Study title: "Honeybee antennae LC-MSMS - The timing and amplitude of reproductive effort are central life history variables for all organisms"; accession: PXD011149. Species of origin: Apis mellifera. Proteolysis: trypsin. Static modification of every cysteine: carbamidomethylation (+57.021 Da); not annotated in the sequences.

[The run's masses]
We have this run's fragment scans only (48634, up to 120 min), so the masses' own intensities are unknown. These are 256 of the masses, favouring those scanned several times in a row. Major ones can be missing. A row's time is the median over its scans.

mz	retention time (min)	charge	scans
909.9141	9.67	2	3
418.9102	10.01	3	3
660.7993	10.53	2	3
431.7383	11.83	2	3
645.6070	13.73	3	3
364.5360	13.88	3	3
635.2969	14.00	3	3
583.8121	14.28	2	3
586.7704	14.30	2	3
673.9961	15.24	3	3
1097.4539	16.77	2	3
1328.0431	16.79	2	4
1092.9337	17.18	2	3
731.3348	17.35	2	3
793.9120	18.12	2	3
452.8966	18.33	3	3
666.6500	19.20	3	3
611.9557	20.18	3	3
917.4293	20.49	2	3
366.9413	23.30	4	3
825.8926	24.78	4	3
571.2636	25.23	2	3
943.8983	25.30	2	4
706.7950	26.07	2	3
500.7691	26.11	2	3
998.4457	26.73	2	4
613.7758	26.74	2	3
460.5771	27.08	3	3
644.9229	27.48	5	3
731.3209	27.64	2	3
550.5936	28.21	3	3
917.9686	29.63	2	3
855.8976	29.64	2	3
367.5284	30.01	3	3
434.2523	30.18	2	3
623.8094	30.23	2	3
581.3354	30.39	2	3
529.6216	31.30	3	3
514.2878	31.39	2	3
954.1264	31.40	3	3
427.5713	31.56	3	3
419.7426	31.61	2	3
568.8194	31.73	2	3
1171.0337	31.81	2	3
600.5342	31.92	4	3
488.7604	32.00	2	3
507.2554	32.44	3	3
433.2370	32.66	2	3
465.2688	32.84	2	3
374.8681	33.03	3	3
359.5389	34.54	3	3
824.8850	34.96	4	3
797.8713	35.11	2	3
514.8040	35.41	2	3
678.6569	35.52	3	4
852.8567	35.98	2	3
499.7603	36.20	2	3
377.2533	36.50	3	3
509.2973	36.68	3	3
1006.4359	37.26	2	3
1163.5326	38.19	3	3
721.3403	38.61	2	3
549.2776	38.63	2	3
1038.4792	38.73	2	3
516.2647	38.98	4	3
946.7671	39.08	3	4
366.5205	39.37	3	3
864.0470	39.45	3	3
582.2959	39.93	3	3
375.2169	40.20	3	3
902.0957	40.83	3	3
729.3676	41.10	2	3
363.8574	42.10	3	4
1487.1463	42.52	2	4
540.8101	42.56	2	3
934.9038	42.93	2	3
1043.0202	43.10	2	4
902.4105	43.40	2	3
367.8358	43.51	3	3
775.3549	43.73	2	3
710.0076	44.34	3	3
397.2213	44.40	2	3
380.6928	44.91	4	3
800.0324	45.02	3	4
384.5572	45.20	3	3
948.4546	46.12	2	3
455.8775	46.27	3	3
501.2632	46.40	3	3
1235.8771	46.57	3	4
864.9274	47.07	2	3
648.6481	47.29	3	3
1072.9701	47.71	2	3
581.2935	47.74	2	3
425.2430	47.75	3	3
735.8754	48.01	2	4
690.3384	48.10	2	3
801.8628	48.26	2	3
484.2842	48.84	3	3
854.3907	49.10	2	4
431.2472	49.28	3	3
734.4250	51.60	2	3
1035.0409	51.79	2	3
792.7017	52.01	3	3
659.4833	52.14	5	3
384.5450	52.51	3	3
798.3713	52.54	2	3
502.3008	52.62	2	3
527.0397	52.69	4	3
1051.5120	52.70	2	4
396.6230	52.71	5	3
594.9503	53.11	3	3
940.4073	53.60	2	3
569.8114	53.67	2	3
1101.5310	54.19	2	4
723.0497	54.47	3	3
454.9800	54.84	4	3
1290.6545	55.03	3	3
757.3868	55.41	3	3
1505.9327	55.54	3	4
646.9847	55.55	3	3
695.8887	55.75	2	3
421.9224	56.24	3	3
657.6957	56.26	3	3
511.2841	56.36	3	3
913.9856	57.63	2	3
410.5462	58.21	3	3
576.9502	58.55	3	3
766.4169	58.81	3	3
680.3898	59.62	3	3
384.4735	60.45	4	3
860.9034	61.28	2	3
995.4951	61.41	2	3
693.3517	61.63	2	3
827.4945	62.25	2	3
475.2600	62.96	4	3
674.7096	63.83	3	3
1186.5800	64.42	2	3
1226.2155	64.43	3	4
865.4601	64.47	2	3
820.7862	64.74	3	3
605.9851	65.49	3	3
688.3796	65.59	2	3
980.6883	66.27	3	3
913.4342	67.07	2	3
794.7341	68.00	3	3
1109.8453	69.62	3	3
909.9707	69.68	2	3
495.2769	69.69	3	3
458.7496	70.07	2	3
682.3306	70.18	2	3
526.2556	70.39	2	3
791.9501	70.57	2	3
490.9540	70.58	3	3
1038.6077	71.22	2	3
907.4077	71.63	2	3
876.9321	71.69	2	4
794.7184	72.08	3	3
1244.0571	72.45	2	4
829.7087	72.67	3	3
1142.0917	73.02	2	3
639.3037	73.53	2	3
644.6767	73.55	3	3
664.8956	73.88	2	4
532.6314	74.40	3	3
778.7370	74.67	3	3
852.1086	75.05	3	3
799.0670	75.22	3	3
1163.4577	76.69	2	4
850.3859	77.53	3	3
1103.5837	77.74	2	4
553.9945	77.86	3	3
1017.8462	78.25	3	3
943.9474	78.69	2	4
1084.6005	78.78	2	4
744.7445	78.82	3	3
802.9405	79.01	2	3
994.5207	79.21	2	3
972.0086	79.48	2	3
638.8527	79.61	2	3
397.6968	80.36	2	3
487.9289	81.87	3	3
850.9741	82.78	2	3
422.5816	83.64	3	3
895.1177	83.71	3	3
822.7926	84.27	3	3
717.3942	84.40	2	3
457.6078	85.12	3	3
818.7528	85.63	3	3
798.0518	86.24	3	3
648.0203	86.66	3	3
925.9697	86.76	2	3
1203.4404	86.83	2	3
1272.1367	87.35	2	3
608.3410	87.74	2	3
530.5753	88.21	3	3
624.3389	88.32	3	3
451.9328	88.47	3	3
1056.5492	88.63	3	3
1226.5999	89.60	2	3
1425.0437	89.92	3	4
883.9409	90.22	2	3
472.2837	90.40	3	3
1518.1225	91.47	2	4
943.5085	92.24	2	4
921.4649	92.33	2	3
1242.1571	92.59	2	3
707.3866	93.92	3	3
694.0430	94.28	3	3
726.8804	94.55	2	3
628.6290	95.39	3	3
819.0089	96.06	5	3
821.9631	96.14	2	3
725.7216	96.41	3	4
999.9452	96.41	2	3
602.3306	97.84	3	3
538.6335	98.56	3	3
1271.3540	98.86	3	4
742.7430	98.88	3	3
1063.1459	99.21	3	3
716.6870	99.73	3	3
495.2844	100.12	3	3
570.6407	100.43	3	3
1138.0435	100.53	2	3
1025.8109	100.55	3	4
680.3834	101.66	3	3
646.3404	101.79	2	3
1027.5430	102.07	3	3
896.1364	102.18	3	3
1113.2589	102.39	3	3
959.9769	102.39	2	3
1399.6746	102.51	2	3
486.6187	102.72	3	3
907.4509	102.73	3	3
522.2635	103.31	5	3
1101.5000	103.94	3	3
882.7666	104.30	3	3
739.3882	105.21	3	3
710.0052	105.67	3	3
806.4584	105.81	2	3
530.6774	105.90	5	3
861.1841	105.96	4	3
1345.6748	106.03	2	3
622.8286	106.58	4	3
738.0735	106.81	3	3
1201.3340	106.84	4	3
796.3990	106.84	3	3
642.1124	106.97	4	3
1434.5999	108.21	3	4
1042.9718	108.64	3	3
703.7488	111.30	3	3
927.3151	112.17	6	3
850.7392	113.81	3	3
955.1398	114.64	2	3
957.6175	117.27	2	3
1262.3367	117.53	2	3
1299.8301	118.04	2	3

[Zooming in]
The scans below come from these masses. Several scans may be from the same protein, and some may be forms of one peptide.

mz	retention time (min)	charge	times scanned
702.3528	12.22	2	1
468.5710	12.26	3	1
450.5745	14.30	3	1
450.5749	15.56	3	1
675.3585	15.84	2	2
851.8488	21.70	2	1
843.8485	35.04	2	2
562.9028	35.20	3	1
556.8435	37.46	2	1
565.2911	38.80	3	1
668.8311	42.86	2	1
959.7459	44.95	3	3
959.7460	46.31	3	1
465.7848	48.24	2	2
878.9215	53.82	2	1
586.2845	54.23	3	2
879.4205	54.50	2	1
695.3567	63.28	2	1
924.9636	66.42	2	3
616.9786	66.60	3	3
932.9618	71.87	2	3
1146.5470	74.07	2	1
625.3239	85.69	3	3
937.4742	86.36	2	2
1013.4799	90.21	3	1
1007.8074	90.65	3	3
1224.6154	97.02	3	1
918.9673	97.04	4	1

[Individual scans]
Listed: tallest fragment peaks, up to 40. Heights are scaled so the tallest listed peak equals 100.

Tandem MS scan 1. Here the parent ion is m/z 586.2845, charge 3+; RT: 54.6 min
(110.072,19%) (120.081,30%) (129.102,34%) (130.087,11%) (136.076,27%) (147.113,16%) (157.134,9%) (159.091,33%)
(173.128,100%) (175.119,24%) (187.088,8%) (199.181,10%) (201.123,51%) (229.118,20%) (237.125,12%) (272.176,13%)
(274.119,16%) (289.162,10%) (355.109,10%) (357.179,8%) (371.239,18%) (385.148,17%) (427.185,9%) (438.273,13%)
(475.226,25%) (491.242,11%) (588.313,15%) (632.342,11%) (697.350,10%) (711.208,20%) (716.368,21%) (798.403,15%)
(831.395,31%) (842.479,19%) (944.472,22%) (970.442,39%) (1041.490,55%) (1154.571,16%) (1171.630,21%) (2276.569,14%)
Proposed peptide: SLESWIAGDTSGDYKK, 0.99
Protein: Annexin (LOC412487, A0A7M7L4W3)
Peak assignments: 129.102: y1-H2O | 130.087: y1-NH3 | 136.076: Y immonium | 147.113: y1 | 159.091: W immonium | 173.128: a2 | 201.123: b2 | 274.119: SW internal | 357.179: IAGD internal | 438.273: y3 | 697.350: y6 | 716.368: b6 | 798.403: y7 | 970.442: y9 | 1041.490: y10 | 1154.571: y11

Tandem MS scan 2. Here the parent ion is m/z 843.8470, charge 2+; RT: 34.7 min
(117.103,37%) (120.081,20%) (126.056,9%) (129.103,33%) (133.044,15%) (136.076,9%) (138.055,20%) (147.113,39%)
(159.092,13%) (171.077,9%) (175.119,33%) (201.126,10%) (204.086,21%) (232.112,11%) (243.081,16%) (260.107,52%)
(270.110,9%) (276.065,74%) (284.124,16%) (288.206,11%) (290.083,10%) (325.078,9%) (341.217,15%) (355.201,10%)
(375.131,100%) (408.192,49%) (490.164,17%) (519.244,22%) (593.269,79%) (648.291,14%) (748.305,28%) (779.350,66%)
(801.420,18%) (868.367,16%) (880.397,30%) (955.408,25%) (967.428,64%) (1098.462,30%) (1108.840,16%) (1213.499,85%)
Proposed peptide: VCDVDMSTWGQCTK, 0.99
Protein: Sodium/potassium-transporting ATPase subunit beta-2 (408722, A0A7M7R6N0)
Peak assignments: 129.103: y1-H2O | 133.044: C(cam) immonium | 147.113: y1 | 159.092: W immonium | 232.112: a2 | 260.107: b2 | 276.065: CD internal | 375.131: b3 | 408.192: y3 | 593.269: y5 | 779.350: y6 | 880.397: y7 | 967.428: y8 | 1098.462: y9 | 1213.499: y10

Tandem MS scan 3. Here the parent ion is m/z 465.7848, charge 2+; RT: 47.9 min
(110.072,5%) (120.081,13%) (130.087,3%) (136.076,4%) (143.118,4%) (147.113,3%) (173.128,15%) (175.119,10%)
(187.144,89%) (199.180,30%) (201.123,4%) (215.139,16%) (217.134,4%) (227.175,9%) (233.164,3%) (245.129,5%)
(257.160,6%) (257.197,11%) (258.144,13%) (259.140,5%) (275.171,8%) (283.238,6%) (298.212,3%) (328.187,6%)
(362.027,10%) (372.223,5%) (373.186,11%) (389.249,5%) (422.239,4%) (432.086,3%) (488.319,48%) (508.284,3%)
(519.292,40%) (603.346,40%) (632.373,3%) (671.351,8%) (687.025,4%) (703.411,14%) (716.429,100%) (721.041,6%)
Proposed peptide: TIIDVLTR, 0.99
Protein: Annexin (LOC412487, A0A7M7L4W3)
Peak assignments: 175.119: y1 | 187.144: a2 | 199.180: II-CO internal | 215.139: b2 | 227.175: II internal | 259.140: y2-NH3 | 328.187: IDV internal | 372.223: y3-NH3 | 389.249: y3 | 488.319: y4 | 603.346: y5 | 716.429: y6

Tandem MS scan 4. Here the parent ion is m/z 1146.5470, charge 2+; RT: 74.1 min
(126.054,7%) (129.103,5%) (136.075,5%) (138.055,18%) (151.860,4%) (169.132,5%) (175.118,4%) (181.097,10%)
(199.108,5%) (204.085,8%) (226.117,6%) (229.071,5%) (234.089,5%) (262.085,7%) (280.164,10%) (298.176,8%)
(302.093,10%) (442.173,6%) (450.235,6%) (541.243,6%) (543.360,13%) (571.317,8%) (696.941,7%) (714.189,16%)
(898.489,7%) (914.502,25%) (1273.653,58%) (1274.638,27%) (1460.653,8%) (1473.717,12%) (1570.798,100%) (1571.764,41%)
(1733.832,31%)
Proposed peptide: CTPTVYPAEPFDANADAALLR, 0.90
Protein: Annexin (LOC412487, A0A7M7L4W3)
Peak assignments: 136.075: Y immonium | 175.118: y1 | 181.097: TP-H2O internal | 199.108: TP internal | 234.089: a2 | 262.085: b2 | 280.164: PTV-H2O internal | 298.176: PTV internal | 442.173: b4-H2O | 541.243: b5-H2O | 543.360: y5 | 914.502: y9 | 1273.653: y12 | 1473.717: y14 | 1570.798: y15 | 1733.832: y16

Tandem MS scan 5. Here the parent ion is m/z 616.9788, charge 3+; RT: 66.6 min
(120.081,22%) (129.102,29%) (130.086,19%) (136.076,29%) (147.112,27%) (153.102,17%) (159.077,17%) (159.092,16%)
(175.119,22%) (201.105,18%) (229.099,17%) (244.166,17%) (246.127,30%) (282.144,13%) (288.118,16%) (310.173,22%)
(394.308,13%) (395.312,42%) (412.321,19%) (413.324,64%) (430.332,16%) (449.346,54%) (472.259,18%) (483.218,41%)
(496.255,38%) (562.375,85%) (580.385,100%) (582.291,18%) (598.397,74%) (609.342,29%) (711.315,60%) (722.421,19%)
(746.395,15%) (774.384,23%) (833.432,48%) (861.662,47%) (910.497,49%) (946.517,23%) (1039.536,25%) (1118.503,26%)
Proposed peptide: PMPPSSNVESTLIWYK, 0.99
Protein: Sodium/potassium-transporting ATPase subunit beta-2 (408722, A0A7M7R6N0)
Peak assignments: 129.102: y1-H2O | 130.086: y1-NH3 | 136.076: Y immonium | 147.112: y1 | 159.092: W immonium | 201.105: a2 | 229.099: b2 | 282.144: PPS internal | 310.173: y2 | 483.218: PPSSN internal | 496.255: y3 | 609.342: y4 | 711.315: b7 | 722.421: y5 | 910.497: y7 | 1039.536: y8

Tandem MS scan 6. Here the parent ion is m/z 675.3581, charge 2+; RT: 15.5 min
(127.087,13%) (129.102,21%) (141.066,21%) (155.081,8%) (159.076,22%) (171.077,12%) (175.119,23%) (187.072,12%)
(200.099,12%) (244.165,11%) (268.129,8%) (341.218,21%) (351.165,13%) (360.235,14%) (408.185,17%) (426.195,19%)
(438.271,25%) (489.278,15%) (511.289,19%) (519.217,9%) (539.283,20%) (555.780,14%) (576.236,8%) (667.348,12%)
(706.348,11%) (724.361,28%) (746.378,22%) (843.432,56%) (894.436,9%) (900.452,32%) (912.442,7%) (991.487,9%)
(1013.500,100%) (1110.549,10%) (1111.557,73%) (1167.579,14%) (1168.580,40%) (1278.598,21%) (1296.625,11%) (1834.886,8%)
Proposed peptide: KVEQYYTPPPK, 0.90
Protein: Sodium/potassium-transporting ATPase subunit beta-2 (408722, A0A7M7R6N0)
Peak assignments: 129.102: y1-H2O | 244.165: y2 | 341.218: y3 | 438.271: y4 | 894.436: b7-H2O | 912.442: b7 | 991.487: b8-H2O

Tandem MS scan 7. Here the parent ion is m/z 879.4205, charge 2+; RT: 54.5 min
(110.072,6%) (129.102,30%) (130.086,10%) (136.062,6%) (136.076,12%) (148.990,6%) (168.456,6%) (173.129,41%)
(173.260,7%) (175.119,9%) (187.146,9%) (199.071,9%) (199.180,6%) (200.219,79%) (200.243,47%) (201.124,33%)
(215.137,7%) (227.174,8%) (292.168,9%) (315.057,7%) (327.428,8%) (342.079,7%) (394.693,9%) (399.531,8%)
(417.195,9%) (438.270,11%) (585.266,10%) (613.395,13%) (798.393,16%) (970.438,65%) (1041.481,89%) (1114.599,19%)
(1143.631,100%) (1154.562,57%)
Proposed peptide: SLESWIAGDTSGDYKK with an M+1 precursor, 0.90
Protein: Annexin (LOC412487, A0A7M7L4W3)
Peak assignments: 129.102: y1-H2O | 130.086: y1-NH3 | 136.076: Y immonium | 173.129: a2 | 201.124: b2 | 417.195: b4 | 438.270: y3 | 585.266: b5-H2O | 798.393: y7 | 970.438: y9 | 1041.481: y10 | 1154.562: y11

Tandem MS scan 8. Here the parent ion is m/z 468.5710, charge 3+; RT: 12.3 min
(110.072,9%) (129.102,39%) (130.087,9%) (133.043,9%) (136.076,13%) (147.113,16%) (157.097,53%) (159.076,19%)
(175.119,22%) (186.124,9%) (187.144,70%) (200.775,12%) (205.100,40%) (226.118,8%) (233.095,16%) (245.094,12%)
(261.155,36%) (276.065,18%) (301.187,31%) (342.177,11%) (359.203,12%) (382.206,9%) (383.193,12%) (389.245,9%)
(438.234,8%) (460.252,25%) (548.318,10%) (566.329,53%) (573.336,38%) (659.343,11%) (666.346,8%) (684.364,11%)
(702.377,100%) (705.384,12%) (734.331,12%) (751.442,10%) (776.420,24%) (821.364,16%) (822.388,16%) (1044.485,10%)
Proposed peptide: TICDYGKPPAPGK, 0.90
Protein: Sodium/potassium-transporting ATPase subunit beta-2 (408722, A0A7M7R6N0)
Peak assignments: 129.102: y1-H2O | 130.087: y1-NH3 | 133.043: C(cam) immonium | 136.076: Y immonium | 147.113: y1 | 186.124: y2-H2O | 187.144: a2 | 226.118: APG internal | 301.187: y3 | 566.329: y6 | 751.442: y8 | 821.364: b7-NH3

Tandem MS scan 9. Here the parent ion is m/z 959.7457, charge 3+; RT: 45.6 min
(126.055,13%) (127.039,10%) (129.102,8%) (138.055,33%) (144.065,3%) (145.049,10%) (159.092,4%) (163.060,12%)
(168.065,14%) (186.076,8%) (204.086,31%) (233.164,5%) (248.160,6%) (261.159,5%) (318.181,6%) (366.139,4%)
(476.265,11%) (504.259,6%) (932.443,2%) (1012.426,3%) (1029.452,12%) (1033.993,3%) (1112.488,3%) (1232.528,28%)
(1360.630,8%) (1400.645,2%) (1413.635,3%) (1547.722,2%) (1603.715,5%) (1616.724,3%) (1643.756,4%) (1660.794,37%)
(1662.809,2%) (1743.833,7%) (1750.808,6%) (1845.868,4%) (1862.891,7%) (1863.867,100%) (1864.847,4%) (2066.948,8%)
Proposed peptide: IFGWKPEYYN(+1216.42)DTK, 0.90
Protein: Sodium/potassium-transporting ATPase subunit beta-2 (408722, A0A7M7R6N0)
Peak assignments: 129.102: y1-H2O | 138.055: ox HexNAc fragment | 144.065: ox HexNAc fragment | 159.092: W immonium | 168.065: ox HexNAc-2H2O | 186.076: ox HexNAc-H2O | 204.086: ox HexNAc | 233.164: a2 | 248.160: y2 | 261.159: b2 | 318.181: b3 | 366.139: ox HexHexNAc | 476.265: a4 | 504.259: b4 | 932.443: Y1 2+ | 1012.426: y8-NH3 | 1029.452: y8 | 1400.645: y11 | 1413.635: b11 | 1547.722: y12 | 1660.794: Y0 | 1863.867: Y1 | 2066.948: Y2

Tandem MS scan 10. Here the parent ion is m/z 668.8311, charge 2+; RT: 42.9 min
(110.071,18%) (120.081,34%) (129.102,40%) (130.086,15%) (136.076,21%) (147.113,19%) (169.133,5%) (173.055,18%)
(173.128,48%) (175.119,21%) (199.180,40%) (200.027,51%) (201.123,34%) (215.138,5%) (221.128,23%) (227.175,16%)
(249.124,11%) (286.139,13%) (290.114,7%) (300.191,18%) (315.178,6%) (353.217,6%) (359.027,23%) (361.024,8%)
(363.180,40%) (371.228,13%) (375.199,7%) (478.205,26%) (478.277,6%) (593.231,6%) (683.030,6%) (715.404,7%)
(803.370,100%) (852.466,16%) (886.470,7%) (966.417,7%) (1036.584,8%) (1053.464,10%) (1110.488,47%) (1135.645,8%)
Proposed peptide: LLGSYPIDDGMR, 0.99
Protein: Tubulin-folding cofactor B (726139, A0A7M7GVM2)
Peak assignments: 136.076: Y immonium | 173.055: DG internal | 175.119: y1 | 199.180: a2 | 227.175: b2 | 353.217: b4-H2O | 363.180: y3 | 371.228: b4 | 478.205: y4 | 593.231: y5 | 803.370: y7 | 1053.464: y9 | 1110.488: y10
Likely co-fragmented peptide: SIVALHNLINNK, charge 2, m/z 668.39; its peaks: 147.113: y1 | 201.123: b2 | 300.191: b3 | 375.199: y3 | 715.404: y6 | 852.466: y7 | 1036.584: y9

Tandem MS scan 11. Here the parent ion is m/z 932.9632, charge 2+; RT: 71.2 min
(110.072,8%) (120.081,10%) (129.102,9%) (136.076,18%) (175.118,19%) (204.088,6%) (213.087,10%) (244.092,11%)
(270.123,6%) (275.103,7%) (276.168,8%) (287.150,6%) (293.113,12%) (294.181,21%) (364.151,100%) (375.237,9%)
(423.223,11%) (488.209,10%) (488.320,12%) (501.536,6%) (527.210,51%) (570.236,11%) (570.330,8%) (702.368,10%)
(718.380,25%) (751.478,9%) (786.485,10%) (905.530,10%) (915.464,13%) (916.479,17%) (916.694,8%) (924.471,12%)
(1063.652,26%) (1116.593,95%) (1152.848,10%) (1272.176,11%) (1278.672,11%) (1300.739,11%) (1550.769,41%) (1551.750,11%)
Proposed peptide: QWGTDESQFNAILVTR, 0.90
Protein: Annexin (LOC412487, A0A7M7L4W3)
Peak assignments: 120.081: F immonium | 175.118: y1 | 276.168: y2 | 287.150: a2 | 375.237: y3 | 488.320: y4 | 570.236: b5-H2O | 786.485: y7 | 1550.769: y14

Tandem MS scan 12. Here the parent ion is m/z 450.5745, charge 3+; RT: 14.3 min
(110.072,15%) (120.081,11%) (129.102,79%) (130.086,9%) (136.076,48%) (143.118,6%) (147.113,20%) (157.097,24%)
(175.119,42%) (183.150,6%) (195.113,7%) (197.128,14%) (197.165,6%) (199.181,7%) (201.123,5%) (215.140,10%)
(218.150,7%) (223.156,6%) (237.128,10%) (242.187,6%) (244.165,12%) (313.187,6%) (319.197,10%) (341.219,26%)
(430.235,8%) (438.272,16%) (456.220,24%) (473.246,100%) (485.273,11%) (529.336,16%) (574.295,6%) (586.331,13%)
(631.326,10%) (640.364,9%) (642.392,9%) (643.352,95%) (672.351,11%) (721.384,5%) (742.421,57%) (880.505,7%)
Same neutral mass as scan 6, in a different charge state. Recurring here: scan 6's y2, y3 and y4.
Proposed peptide: KVEQYYTPPPK, 0.99
Protein: Sodium/potassium-transporting ATPase subunit beta-2 (408722, A0A7M7R6N0)
Peak assignments: 129.102: y1-H2O | 130.086: y1-NH3 | 136.076: Y immonium | 147.113: y1 | 244.165: y2 | 341.219: y3 | 438.272: y4 | 485.273: b4

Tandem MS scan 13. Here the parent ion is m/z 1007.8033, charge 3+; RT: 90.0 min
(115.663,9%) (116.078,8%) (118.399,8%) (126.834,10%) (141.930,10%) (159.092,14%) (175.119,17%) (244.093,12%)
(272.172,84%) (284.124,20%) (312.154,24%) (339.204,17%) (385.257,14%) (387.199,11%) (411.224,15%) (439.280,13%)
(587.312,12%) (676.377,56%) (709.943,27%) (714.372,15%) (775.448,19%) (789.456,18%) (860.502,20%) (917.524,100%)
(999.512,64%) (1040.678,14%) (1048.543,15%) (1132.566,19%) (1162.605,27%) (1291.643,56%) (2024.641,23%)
Proposed peptide: LDTVWVSCSGENPADVENMGAIQYIPR, 0.90
Protein: Sodium/potassium-transporting ATPase subunit beta-2 (408722, A0A7M7R6N0)
Peak assignments: 159.092: W immonium | 175.119: y1 | 244.093: EN internal | 272.172: y2 | 284.124: PAD internal | 312.154: b3-H2O | 385.257: y3 | 411.224: b4-H2O | 676.377: y5 | 714.372: b6 | 789.456: y6 | 860.502: y7 | 917.524: y8 | 1048.543: y9 | 1162.605: y10 | 1291.643: y11

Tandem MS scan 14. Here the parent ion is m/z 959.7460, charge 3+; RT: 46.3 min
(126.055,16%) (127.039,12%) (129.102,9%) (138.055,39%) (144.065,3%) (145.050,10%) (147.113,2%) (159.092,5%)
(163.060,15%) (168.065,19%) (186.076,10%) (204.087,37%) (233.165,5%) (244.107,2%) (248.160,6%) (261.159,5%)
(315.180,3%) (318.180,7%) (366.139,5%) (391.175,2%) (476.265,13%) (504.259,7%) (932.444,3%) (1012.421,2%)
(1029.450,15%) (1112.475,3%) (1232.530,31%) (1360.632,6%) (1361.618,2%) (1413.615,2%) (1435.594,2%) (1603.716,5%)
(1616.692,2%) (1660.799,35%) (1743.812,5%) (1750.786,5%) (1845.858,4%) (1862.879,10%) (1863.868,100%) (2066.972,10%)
Proposed peptide: IFGWKPEYYN(+1216.42)DTK, 0.90
Protein: Sodium/potassium-transporting ATPase subunit beta-2 (408722, A0A7M7R6N0)
Peak assignments: 129.102: y1-H2O | 138.055: ox HexNAc fragment | 144.065: ox HexNAc fragment | 147.113: y1 | 159.092: W immonium | 168.065: ox HexNAc-2H2O | 186.076: ox HexNAc-H2O | 204.087: ox HexNAc | 233.165: a2 | 244.107: GW internal | 248.160: y2 | 261.159: b2 | 315.180: WK internal | 318.180: b3 | 366.139: ox HexHexNAc | 391.175: FGW internal | 476.265: a4 | 504.259: b4 | 932.444: Y1 2+ | 1012.421: y8-NH3 | 1029.450: y8 | 1660.799: Y0 | 1863.868: Y1 | 2066.972: Y2

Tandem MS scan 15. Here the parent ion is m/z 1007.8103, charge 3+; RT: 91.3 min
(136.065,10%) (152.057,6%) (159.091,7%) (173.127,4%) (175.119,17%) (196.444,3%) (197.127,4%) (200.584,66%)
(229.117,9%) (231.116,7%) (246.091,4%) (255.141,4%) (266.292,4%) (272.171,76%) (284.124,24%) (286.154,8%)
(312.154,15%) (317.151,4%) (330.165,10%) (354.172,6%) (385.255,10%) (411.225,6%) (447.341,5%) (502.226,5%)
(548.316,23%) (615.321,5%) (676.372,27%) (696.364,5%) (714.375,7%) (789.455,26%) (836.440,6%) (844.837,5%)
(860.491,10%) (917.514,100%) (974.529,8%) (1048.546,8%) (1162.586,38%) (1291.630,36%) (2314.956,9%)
The same precursor as scan 13. Shared peaks include scan 13's y3, y5, y6, y7, y8, y9, y10 and y11.
Proposed peptide: LDTVWVSCSGENPADVENMGAIQYIPR, 0.99
Protein: Sodium/potassium-transporting ATPase subunit beta-2 (408722, A0A7M7R6N0)
Peak assignments: 159.091: W immonium | 175.119: y1 | 229.117: b2 | 246.091: NM internal | 255.141: y2-NH3 | 272.171: y2 | 284.124: PAD internal | 286.154: VW internal | 312.154: b3-H2O | 330.165: b3 | 385.255: y3 | 411.225: b4-H2O | 502.226: DTVW internal | 548.316: y4 | 615.321: b5 | 676.372: y5 | 696.364: b6-H2O | 714.375: b6 | 789.455: y6 | 860.491: y7 | 917.514: y8 | 1048.546: y9 | 1162.586: y10 | 1291.630: y11

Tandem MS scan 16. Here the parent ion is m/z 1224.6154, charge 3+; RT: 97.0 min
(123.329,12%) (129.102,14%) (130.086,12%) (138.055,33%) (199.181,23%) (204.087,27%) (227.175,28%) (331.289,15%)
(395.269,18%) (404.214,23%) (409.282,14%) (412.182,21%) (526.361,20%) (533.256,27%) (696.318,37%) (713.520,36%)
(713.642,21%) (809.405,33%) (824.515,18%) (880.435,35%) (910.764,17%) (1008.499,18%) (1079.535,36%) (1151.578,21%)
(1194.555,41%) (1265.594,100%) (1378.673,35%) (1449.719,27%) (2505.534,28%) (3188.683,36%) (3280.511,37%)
Proposed peptide: LLVSLVQANRDENQGIDQTQAIADAQALYEAGEK, 0.90
Protein: Annexin (LOC412487, A0A7M7L4W3)
Peak assignments: 129.102: y1-H2O | 130.086: y1-NH3 | 199.181: a2 | 227.175: b2 | 395.269: b4-H2O | 404.214: y4 | 526.361: b5 | 533.256: y5 | 696.318: y6 | 809.405: y7 | 824.515: b8 | 880.435: y8 | 1008.499: y9 | 1079.535: y10 | 1194.555: y11 | 1265.594: y12 | 1378.673: y13 | 1449.719: y14

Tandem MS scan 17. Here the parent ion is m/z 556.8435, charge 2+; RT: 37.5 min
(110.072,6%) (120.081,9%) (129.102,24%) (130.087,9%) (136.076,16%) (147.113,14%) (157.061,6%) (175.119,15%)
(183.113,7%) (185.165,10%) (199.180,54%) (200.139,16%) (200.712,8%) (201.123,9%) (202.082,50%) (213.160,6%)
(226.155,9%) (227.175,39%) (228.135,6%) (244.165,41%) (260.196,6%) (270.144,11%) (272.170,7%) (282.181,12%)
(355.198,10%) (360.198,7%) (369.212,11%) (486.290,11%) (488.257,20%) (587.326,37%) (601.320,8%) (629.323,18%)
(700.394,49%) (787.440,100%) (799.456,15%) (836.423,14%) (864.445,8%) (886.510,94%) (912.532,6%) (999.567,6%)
Proposed peptide: LLVSLVQANR, 0.99
Protein: Annexin (LOC412487, A0A7M7L4W3)
Peak assignments: 175.119: y1 | 183.113: SL-H2O internal | 185.165: LV-CO internal | 199.180: a2 | 200.139: VQ-CO internal | 201.123: SL internal | 213.160: LV internal | 227.175: b2 | 228.135: VQ internal | 360.198: y3 | 488.257: y4 | 587.326: y5 | 787.440: y7 | 886.510: y8

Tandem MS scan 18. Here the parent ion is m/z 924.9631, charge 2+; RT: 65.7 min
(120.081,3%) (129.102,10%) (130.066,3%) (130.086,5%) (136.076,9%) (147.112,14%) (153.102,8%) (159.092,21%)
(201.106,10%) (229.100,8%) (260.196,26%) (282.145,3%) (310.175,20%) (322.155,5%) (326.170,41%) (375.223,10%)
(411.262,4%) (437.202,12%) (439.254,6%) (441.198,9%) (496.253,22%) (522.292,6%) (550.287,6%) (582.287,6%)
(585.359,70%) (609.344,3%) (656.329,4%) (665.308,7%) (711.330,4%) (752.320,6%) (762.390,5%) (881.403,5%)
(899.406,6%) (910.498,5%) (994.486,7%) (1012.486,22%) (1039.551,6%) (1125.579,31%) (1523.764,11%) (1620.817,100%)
The same neutral mass as scan 5, at another charge. The peaks in common include scan 5's b2, y1, y2, y3, y4, y7 and y8.
Proposed peptide: PMPPSSNVESTLIWYK, 0.99
Protein: Sodium/potassium-transporting ATPase subunit beta-2 (408722, A0A7M7R6N0)
Peak assignments: 129.102: y1-H2O | 130.086: y1-NH3 | 136.076: Y immonium | 147.112: y1 | 159.092: W immonium | 201.106: a2 | 229.100: b2 | 282.145: PPS internal | 310.175: y2 | 496.253: y3 | 582.287: PPSSNV internal | 609.344: y4 | 762.390: y13 2+ | 910.498: y7 | 1039.551: y8 | 1523.764: y13 | 1620.817: y14

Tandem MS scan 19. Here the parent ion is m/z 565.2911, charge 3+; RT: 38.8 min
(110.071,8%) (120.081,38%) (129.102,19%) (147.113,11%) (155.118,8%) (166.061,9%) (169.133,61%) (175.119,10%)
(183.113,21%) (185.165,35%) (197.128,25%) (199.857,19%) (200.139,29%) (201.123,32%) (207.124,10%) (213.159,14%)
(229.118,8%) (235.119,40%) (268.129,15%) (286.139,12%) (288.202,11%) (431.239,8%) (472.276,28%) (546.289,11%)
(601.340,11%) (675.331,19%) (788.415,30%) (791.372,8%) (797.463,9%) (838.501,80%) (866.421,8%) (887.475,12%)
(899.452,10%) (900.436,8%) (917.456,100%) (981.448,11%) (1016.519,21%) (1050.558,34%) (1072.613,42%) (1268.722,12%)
Proposed peptide: NLPSTMPADLQEHIK, 0.60
Protein: Sodium/potassium-transporting ATPase subunit beta-2 (408722, A0A7M7R6N0), if the peptide is right
Peak assignments: 110.071: H immonium | 129.102: y1-H2O | 147.113: y1 | 200.139: a2 | 1050.558: y9

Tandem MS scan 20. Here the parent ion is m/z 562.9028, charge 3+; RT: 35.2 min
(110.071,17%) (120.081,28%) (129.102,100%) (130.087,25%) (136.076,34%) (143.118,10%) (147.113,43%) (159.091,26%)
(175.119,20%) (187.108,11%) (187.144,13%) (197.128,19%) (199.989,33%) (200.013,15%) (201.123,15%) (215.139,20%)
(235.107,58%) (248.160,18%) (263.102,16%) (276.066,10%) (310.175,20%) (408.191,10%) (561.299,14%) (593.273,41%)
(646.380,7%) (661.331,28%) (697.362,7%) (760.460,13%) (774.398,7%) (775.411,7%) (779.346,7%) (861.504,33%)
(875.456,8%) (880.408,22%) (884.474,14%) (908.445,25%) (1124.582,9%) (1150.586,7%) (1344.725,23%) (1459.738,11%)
The same neutral mass as scan 2, in a different charge state and at about the same time. Shared peaks include that scan's y1, y3, y5 and y6.
Proposed peptide: VCDVDMSTWGQCTK, 0.90
Protein: Sodium/potassium-transporting ATPase subunit beta-2 (408722, A0A7M7R6N0)
Peak assignments: 129.102: y1-H2O | 130.087: y1-NH3 | 147.113: y1 | 159.091: W immonium | 248.160: y2 | 408.191: y3 | 593.273: y5 | 779.346: y6

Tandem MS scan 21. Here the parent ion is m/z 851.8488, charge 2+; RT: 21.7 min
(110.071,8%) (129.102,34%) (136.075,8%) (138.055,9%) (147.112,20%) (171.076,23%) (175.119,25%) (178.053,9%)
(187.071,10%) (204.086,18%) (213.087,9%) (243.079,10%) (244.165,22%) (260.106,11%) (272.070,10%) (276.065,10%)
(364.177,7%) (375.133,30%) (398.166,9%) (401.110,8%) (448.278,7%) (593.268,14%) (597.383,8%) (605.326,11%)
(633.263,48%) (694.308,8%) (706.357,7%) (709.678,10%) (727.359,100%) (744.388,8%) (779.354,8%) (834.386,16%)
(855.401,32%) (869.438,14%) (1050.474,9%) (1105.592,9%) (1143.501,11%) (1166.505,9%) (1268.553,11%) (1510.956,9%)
Against scan 20, this peptide measures about 16.00 Da heavier. The peaks in common include scan 20's y1, y5 and y6.
Proposed peptide: VCDVDM(+15.99)STWGQCTK, 0.90
Protein: Sodium/potassium-transporting ATPase subunit beta-2 (408722, A0A7M7R6N0)
Peak assignments: 129.102: y1-H2O | 147.112: y1 | 260.106: b2 | 375.133: b3 | 593.268: y5 | 779.354: y6

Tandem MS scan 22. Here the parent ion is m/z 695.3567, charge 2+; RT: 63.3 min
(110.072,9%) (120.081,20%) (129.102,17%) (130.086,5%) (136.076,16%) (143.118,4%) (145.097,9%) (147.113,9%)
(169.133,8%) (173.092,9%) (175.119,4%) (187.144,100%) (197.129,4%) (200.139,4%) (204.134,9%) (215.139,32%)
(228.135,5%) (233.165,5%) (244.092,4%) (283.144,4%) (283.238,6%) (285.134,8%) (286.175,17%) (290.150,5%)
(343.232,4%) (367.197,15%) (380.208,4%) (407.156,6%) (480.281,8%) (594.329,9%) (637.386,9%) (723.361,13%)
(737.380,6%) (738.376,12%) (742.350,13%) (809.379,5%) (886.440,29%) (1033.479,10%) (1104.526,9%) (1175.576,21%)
Proposed peptide: TIAAFYENLYGK, 0.99
Protein: Annexin (LOC412487, A0A7M7L4W3)
Peak assignments: 120.081: F immonium | 129.102: y1-H2O | 130.086: y1-NH3 | 136.076: Y immonium | 147.113: y1 | 187.144: a2 | 197.129: b2-H2O | 200.139: NL-CO internal | 204.134: y2 | 215.139: b2 | 228.135: NL internal | 244.092: EN internal | 286.175: b3 | 290.150: AAF internal | 367.197: y3 | 407.156: YEN internal | 480.281: y4 | 594.329: y5 | 723.361: y6 | 886.440: y7 | 1033.479: y8 | 1104.526: y9 | 1175.576: y10

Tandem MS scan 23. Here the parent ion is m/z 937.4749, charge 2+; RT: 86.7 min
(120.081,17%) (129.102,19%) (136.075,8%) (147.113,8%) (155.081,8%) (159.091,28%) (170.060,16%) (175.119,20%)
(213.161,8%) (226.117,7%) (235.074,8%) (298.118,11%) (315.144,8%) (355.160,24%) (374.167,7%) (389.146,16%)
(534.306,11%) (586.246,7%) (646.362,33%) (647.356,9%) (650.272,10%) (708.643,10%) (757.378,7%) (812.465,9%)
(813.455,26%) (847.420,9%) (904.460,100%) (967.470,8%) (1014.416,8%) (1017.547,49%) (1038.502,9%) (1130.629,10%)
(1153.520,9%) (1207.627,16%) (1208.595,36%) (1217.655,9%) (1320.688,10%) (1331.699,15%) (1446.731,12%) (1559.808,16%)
Proposed peptide: WQLDNSLIGSNPGLGFR, 0.90
Protein: Sodium/potassium-transporting ATPase subunit beta-2 (408722, A0A7M7R6N0)
Peak assignments: 120.081: F immonium | 155.081: PG internal | 159.091: W immonium | 175.119: y1 | 298.118: b2-NH3 | 315.144: b2 | 646.362: y6 | 904.460: y9 | 1017.547: y10 | 1130.629: y11 | 1217.655: y12 | 1331.699: y13 | 1446.731: y14 | 1559.808: y15

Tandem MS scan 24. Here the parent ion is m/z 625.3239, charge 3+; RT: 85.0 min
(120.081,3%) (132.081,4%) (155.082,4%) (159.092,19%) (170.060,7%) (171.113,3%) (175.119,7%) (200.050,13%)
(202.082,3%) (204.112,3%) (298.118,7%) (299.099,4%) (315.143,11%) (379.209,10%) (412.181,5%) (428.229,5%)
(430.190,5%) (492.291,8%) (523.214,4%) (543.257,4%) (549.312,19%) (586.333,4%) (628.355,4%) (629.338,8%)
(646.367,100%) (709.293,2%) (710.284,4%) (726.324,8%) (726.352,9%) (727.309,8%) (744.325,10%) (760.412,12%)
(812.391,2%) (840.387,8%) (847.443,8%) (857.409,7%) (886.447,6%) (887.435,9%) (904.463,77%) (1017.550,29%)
Same neutral mass as scan 23, at another charge, but 2 min earlier. The peaks in common include scan 23's b2, y1, y6, y9 and y10.
Proposed peptide: WQLDNSLIGSNPGLGFR, 0.99
Protein: Sodium/potassium-transporting ATPase subunit beta-2 (408722, A0A7M7R6N0)
Peak assignments: 120.081: F immonium | 155.082: PG internal | 159.092: W immonium | 171.113: IG internal | 175.119: y1 | 202.082: NS internal | 298.118: b2-NH3 | 315.143: b2 | 379.209: y3 | 428.229: b3 | 430.190: LDNS internal | 492.291: y4 | 543.257: b4 | 549.312: y5 | 629.338: y6-NH3 | 646.367: y6 | 726.324: b6-H2O | 727.309: b6-NH3 | 744.325: b6 | 760.412: y7 | 840.387: b7-NH3 | 847.443: y8 | 857.409: b7 | 886.447: y9-H2O | 887.435: y9-NH3 | 904.463: y9 | 1017.550: y10

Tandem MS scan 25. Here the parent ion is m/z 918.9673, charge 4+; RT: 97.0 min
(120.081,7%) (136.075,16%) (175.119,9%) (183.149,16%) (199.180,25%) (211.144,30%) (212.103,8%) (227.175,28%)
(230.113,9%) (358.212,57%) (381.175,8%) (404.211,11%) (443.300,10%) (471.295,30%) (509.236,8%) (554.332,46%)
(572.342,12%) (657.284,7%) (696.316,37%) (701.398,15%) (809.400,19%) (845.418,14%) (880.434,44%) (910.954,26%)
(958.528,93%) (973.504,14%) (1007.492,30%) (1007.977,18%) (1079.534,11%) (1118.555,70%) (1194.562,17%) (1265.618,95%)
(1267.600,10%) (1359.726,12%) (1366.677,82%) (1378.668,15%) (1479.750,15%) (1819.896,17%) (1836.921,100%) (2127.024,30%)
Proposed peptide: LLVSLVQANRDENQGIDQTQAIADAQALYEAGEK with an M+1 precursor, 0.50; LLVSLVQANRDEN(+0.98)QGIDQTQAIADAQALYEAGEK, 0.15; LLVSLVQAN(+0.98)RDENQGIDQTQAIADAQALYEAGEK, 0.15
Protein: Annexin (LOC412487, A0A7M7L4W3), if the peptide is right
Peak assignments, taking the likeliest candidate: 136.075: Y immonium | 199.180: a2 | 227.175: b2 | 404.211: y4 | 696.316: y6 | 809.400: y7 | 880.434: y8 | 1079.534: y10 | 1194.562: y11 | 1378.668: y13 | 1479.750: b28-H2O 2+

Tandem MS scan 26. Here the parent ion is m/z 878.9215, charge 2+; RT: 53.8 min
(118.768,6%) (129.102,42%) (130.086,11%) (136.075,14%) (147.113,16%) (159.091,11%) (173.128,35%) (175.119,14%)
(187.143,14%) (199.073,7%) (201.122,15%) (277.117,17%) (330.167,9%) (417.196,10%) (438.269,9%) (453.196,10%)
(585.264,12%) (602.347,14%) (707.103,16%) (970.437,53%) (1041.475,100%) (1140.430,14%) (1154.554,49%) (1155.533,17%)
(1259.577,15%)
Same neutral mass as scan 1, in a different charge state. The peaks in common include scan 1's b2, y1, y3, y9, y10 and y11.
Proposed peptide: SLESWIAGDTSGDYKK, 0.99
Protein: Annexin (LOC412487, A0A7M7L4W3)
Peak assignments: 129.102: y1-H2O | 130.086: y1-NH3 | 136.075: Y immonium | 147.113: y1 | 159.091: W immonium | 173.128: a2 | 201.122: b2 | 330.167: b3 | 417.196: b4 | 438.269: y3 | 585.264: b5-H2O | 970.437: y9 | 1041.475: y10 | 1154.554: y11

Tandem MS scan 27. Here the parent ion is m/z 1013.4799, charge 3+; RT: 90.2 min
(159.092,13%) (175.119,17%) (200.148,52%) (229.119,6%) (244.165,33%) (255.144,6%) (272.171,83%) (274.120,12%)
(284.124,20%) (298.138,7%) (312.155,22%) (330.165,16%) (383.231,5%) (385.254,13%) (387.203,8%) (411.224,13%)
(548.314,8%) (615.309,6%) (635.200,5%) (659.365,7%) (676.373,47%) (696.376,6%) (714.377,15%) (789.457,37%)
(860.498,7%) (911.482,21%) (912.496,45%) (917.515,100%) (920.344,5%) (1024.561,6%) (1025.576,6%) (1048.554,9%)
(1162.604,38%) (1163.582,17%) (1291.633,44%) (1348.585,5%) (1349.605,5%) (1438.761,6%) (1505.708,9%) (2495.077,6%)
Proposed peptide: LDTVWVSCSGENP(+15.99)ADVENMGAIQYIPR with an M+1 precursor, 0.90
Protein: Sodium/potassium-transporting ATPase subunit beta-2 (408722, A0A7M7R6N0)
Peak assignments: 159.092: W immonium | 175.119: y1 | 229.119: b2 | 255.144: y2-NH3 | 272.171: y2 | 312.155: b3-H2O | 330.165: b3 | 385.254: y3 | 387.203: TVW internal | 411.224: b4-H2O | 548.314: y4 | 615.309: b5 | 676.373: y5 | 696.376: b6-H2O | 714.377: b6 | 789.457: y6 | 860.498: y7 | 917.515: y8 | 1048.554: y9 | 1162.604: y10 | 1291.633: y11 | 1348.585: b12 | 1505.708: y13

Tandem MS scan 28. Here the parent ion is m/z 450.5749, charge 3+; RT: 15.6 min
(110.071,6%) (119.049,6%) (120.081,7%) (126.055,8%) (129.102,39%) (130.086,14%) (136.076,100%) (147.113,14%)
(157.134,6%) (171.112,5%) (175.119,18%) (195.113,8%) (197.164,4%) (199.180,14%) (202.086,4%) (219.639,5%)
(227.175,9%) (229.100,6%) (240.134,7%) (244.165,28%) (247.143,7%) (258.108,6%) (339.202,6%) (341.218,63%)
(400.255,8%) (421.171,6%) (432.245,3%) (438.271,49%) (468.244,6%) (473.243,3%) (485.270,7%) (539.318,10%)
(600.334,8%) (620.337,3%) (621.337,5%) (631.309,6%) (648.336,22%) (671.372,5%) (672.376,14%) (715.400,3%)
Same precursor as scan 12. Recurring here: that scan's b4, y1, y2, y3 and y4.
Proposed peptide: KVEQYYTPPPK, 0.99
Protein: Sodium/potassium-transporting ATPase subunit beta-2 (408722, A0A7M7R6N0)
Peak assignments: 129.102: y1-H2O | 130.086: y1-NH3 | 136.076: Y immonium | 147.113: y1 | 171.112: y3 2+ | 195.113: PP internal | 219.639: y4 2+ | 244.165: y2 | 258.108: EQ internal | 339.202: b3-H2O | 341.218: y3 | 421.171: EQY internal | 438.271: y4 | 468.244: b4-NH3 | 485.270: b4 | 539.318: y5 | 620.337: a5 | 631.309: b5-NH3 | 648.336: b5

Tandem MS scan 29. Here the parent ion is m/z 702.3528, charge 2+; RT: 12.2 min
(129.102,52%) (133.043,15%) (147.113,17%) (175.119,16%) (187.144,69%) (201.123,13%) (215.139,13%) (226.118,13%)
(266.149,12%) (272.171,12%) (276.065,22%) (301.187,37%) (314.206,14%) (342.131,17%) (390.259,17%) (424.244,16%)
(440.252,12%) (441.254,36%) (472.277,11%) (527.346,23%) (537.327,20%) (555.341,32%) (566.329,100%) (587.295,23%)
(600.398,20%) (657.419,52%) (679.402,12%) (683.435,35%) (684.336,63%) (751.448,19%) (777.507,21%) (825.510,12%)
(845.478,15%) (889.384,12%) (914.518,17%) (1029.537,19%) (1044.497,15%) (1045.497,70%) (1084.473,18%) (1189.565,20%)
The same neutral mass as scan 8, at another charge and at about the same time. The peaks in common include scan 8's y1, y3, y6 and y8.
Proposed peptide: TICDYGKPPAPGK, 0.99
Protein: Sodium/potassium-transporting ATPase subunit beta-2 (408722, A0A7M7R6N0)
Peak assignments: 129.102: y1-H2O | 133.043: C(cam) immonium | 147.113: y1 | 187.144: a2 | 215.139: b2 | 226.118: APG internal | 266.149: PPA internal | 301.187: y3 | 566.329: y6 | 751.448: y8 | 914.518: y9 | 1029.537: y10 | 1189.565: y11

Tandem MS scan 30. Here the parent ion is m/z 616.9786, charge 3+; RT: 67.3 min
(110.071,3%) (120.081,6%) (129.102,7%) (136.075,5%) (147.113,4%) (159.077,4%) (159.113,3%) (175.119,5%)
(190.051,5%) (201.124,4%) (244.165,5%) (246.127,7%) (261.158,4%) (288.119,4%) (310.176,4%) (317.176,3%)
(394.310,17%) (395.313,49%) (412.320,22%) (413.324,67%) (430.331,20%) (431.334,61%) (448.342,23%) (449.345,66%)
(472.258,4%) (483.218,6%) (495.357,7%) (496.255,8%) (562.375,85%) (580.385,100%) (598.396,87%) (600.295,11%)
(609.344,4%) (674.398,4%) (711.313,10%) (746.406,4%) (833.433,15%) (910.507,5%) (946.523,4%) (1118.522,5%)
Same precursor as scan 5. Shared peaks include scan 5's b7, y1, y2, y3, y4 and y7.
Proposed peptide: PMPPSSNVESTLIWYK, 0.90
Protein: Sodium/potassium-transporting ATPase subunit beta-2 (408722, A0A7M7R6N0)
Peak assignments: 129.102: y1-H2O | 136.075: Y immonium | 147.113: y1 | 310.176: y2 | 496.255: y3 | 609.344: y4 | 711.313: b7 | 910.507: y7

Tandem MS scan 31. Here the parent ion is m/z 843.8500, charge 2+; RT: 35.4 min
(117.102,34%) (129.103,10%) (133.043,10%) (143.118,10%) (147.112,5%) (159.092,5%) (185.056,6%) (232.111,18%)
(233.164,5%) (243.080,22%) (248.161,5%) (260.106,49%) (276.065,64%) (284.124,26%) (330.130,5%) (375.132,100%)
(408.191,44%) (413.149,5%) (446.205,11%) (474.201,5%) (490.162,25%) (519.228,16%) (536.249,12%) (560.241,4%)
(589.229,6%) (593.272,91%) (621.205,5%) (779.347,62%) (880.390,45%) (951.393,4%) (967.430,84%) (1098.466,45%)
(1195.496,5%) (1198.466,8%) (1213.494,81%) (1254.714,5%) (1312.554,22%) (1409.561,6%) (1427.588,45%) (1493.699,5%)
The same neutral mass as scan 20, at another charge and at about the same time. Recurring here: scan 20's y1, y2, y3, y5 and y6.
Proposed peptide: VCDVDMSTWGQCTK, 0.99
Protein: Sodium/potassium-transporting ATPase subunit beta-2 (408722, A0A7M7R6N0)
Peak assignments: 129.103: y1-H2O | 133.043: C(cam) immonium | 147.112: y1 | 159.092: W immonium | 232.111: a2 | 248.161: y2 | 260.106: b2 | 276.065: CD internal | 330.130: DVD internal | 375.132: b3 | 408.191: y3 | 446.205: a4 | 474.201: b4 | 490.162: CDVD internal | 519.228: y4-NH3 | 536.249: y4 | 589.229: b5 | 593.272: y5 | 779.347: y6 | 880.390: y7 | 967.430: y8 | 1098.466: y9 | 1195.496: y10-H2O | 1213.494: y10 | 1312.554: y11 | 1427.588: y12

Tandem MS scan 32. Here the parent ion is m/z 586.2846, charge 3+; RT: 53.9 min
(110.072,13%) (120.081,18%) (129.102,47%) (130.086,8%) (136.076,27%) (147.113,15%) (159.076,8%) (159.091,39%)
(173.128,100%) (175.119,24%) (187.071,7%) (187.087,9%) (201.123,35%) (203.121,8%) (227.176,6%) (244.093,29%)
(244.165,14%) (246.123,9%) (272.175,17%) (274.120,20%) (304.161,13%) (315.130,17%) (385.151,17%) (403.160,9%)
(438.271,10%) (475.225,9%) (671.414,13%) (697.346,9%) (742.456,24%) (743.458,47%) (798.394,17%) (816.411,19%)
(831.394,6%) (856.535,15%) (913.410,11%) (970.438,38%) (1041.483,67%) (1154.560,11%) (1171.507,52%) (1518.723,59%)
Same precursor as scan 1. The peaks in common include that scan's b2, y1, y3, y6, y7, y9, y10 and y11.
Proposed peptide: SLESWIAGDTSGDYKK, 0.99
Protein: Annexin (LOC412487, A0A7M7L4W3)
Peak assignments: 129.102: y1-H2O | 130.086: y1-NH3 | 136.076: Y immonium | 147.113: y1 | 159.091: W immonium | 173.128: a2 | 201.123: b2 | 244.093: AGD internal | 246.123: SW-CO internal | 274.120: SW internal | 385.151: ESW-H2O internal | 403.160: ESW internal | 438.271: y3 | 697.346: y6 | 798.394: y7 | 913.410: y8 | 970.438: y9 | 1041.483: y10 | 1154.560: y11

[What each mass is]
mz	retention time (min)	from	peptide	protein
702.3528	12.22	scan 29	TICDYGKPPAPGK	Sodium/potassium-transporting ATPase subunit beta-2 (A0A7M7R6N0)
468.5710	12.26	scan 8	TICDYGKPPAPGK	Sodium/potassium-transporting ATPase subunit beta-2 (A0A7M7R6N0)
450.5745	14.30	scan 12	KVEQYYTPPPK	Sodium/potassium-transporting ATPase subunit beta-2 (A0A7M7R6N0)
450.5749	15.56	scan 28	KVEQYYTPPPK	Sodium/potassium-transporting ATPase subunit beta-2 (A0A7M7R6N0)
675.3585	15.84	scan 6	KVEQYYTPPPK	Sodium/potassium-transporting ATPase subunit beta-2 (A0A7M7R6N0)
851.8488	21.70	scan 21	VCDVDM(+15.99)STWGQCTK	Sodium/potassium-transporting ATPase subunit beta-2 (A0A7M7R6N0)
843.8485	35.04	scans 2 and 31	VCDVDMSTWGQCTK	Sodium/potassium-transporting ATPase subunit beta-2 (A0A7M7R6N0)
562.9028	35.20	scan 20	VCDVDMSTWGQCTK	Sodium/potassium-transporting ATPase subunit beta-2 (A0A7M7R6N0)
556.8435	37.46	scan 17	LLVSLVQANR	Annexin (A0A7M7L4W3)
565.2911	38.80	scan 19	NLPSTMPADLQEHIK (uncertain)	Sodium/potassium-transporting ATPase subunit beta-2 (A0A7M7R6N0), if the peptide is right
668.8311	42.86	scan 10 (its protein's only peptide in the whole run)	LLGSYPIDDGMR	Tubulin-folding cofactor B (A0A7M7GVM2) (rests on one peptide)
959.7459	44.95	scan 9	IFGWKPEYYN(+1216.42)DTK	Sodium/potassium-transporting ATPase subunit beta-2 (A0A7M7R6N0)
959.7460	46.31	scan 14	IFGWKPEYYN(+1216.42)DTK	Sodium/potassium-transporting ATPase subunit beta-2 (A0A7M7R6N0)
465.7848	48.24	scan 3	TIIDVLTR	Annexin (A0A7M7L4W3)
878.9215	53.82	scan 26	SLESWIAGDTSGDYKK	Annexin (A0A7M7L4W3)
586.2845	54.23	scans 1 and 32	SLESWIAGDTSGDYKK	Annexin (A0A7M7L4W3)
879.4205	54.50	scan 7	SLESWIAGDTSGDYKK with an M+1 precursor	Annexin (A0A7M7L4W3)
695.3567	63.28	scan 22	TIAAFYENLYGK	Annexin (A0A7M7L4W3)
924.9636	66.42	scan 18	PMPPSSNVESTLIWYK	Sodium/potassium-transporting ATPase subunit beta-2 (A0A7M7R6N0)
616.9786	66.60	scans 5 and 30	PMPPSSNVESTLIWYK	Sodium/potassium-transporting ATPase subunit beta-2 (A0A7M7R6N0)
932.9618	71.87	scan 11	QWGTDESQFNAILVTR	Annexin (A0A7M7L4W3)
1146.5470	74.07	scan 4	CTPTVYPAEPFDANADAALLR	Annexin (A0A7M7L4W3)
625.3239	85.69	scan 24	WQLDNSLIGSNPGLGFR	Sodium/potassium-transporting ATPase subunit beta-2 (A0A7M7R6N0)
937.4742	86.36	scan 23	WQLDNSLIGSNPGLGFR	Sodium/potassium-transporting ATPase subunit beta-2 (A0A7M7R6N0)
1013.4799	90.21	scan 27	LDTVWVSCSGENP(+15.99)ADVENMGAIQYIPR with an M+1 precursor	Sodium/potassium-transporting ATPase subunit beta-2 (A0A7M7R6N0)
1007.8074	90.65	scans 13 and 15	LDTVWVSCSGENPADVENMGAIQYIPR	Sodium/potassium-transporting ATPase subunit beta-2 (A0A7M7R6N0)
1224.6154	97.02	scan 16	LLVSLVQANRDENQGIDQTQAIADAQALYEAGEK	Annexin (A0A7M7L4W3)
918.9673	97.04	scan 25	LLVSLVQANRDENQGIDQTQAIADAQALYEAGEK with an M+1 precursor (uncertain)	Annexin (A0A7M7L4W3), if the peptide is right

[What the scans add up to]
- Scans 1, 3, 4, 7, 11, 16, 17, 22, 26 and 32: 7 peptides of Annexin (LOC412487, A0A7M7L4W3). These scans cover residues 11-31, 43-50, 130-141, 158-207 and 301-316 of its 324 residues. Scan 25 may belong here too.
- Scans 2, 5, 6, 8, 9, 12, 13, 14, 15, 18, 20, 21, 23, 24, 27, 28, 29, 30 and 31: 7 peptides of Sodium/potassium-transporting ATPase subunit beta-2 (408722, A0A7M7R6N0). These scans cover residues 5-15, 78-110, 145-171, 191-203 and 226-252 of its 315 residues. Scan 19 may belong here too.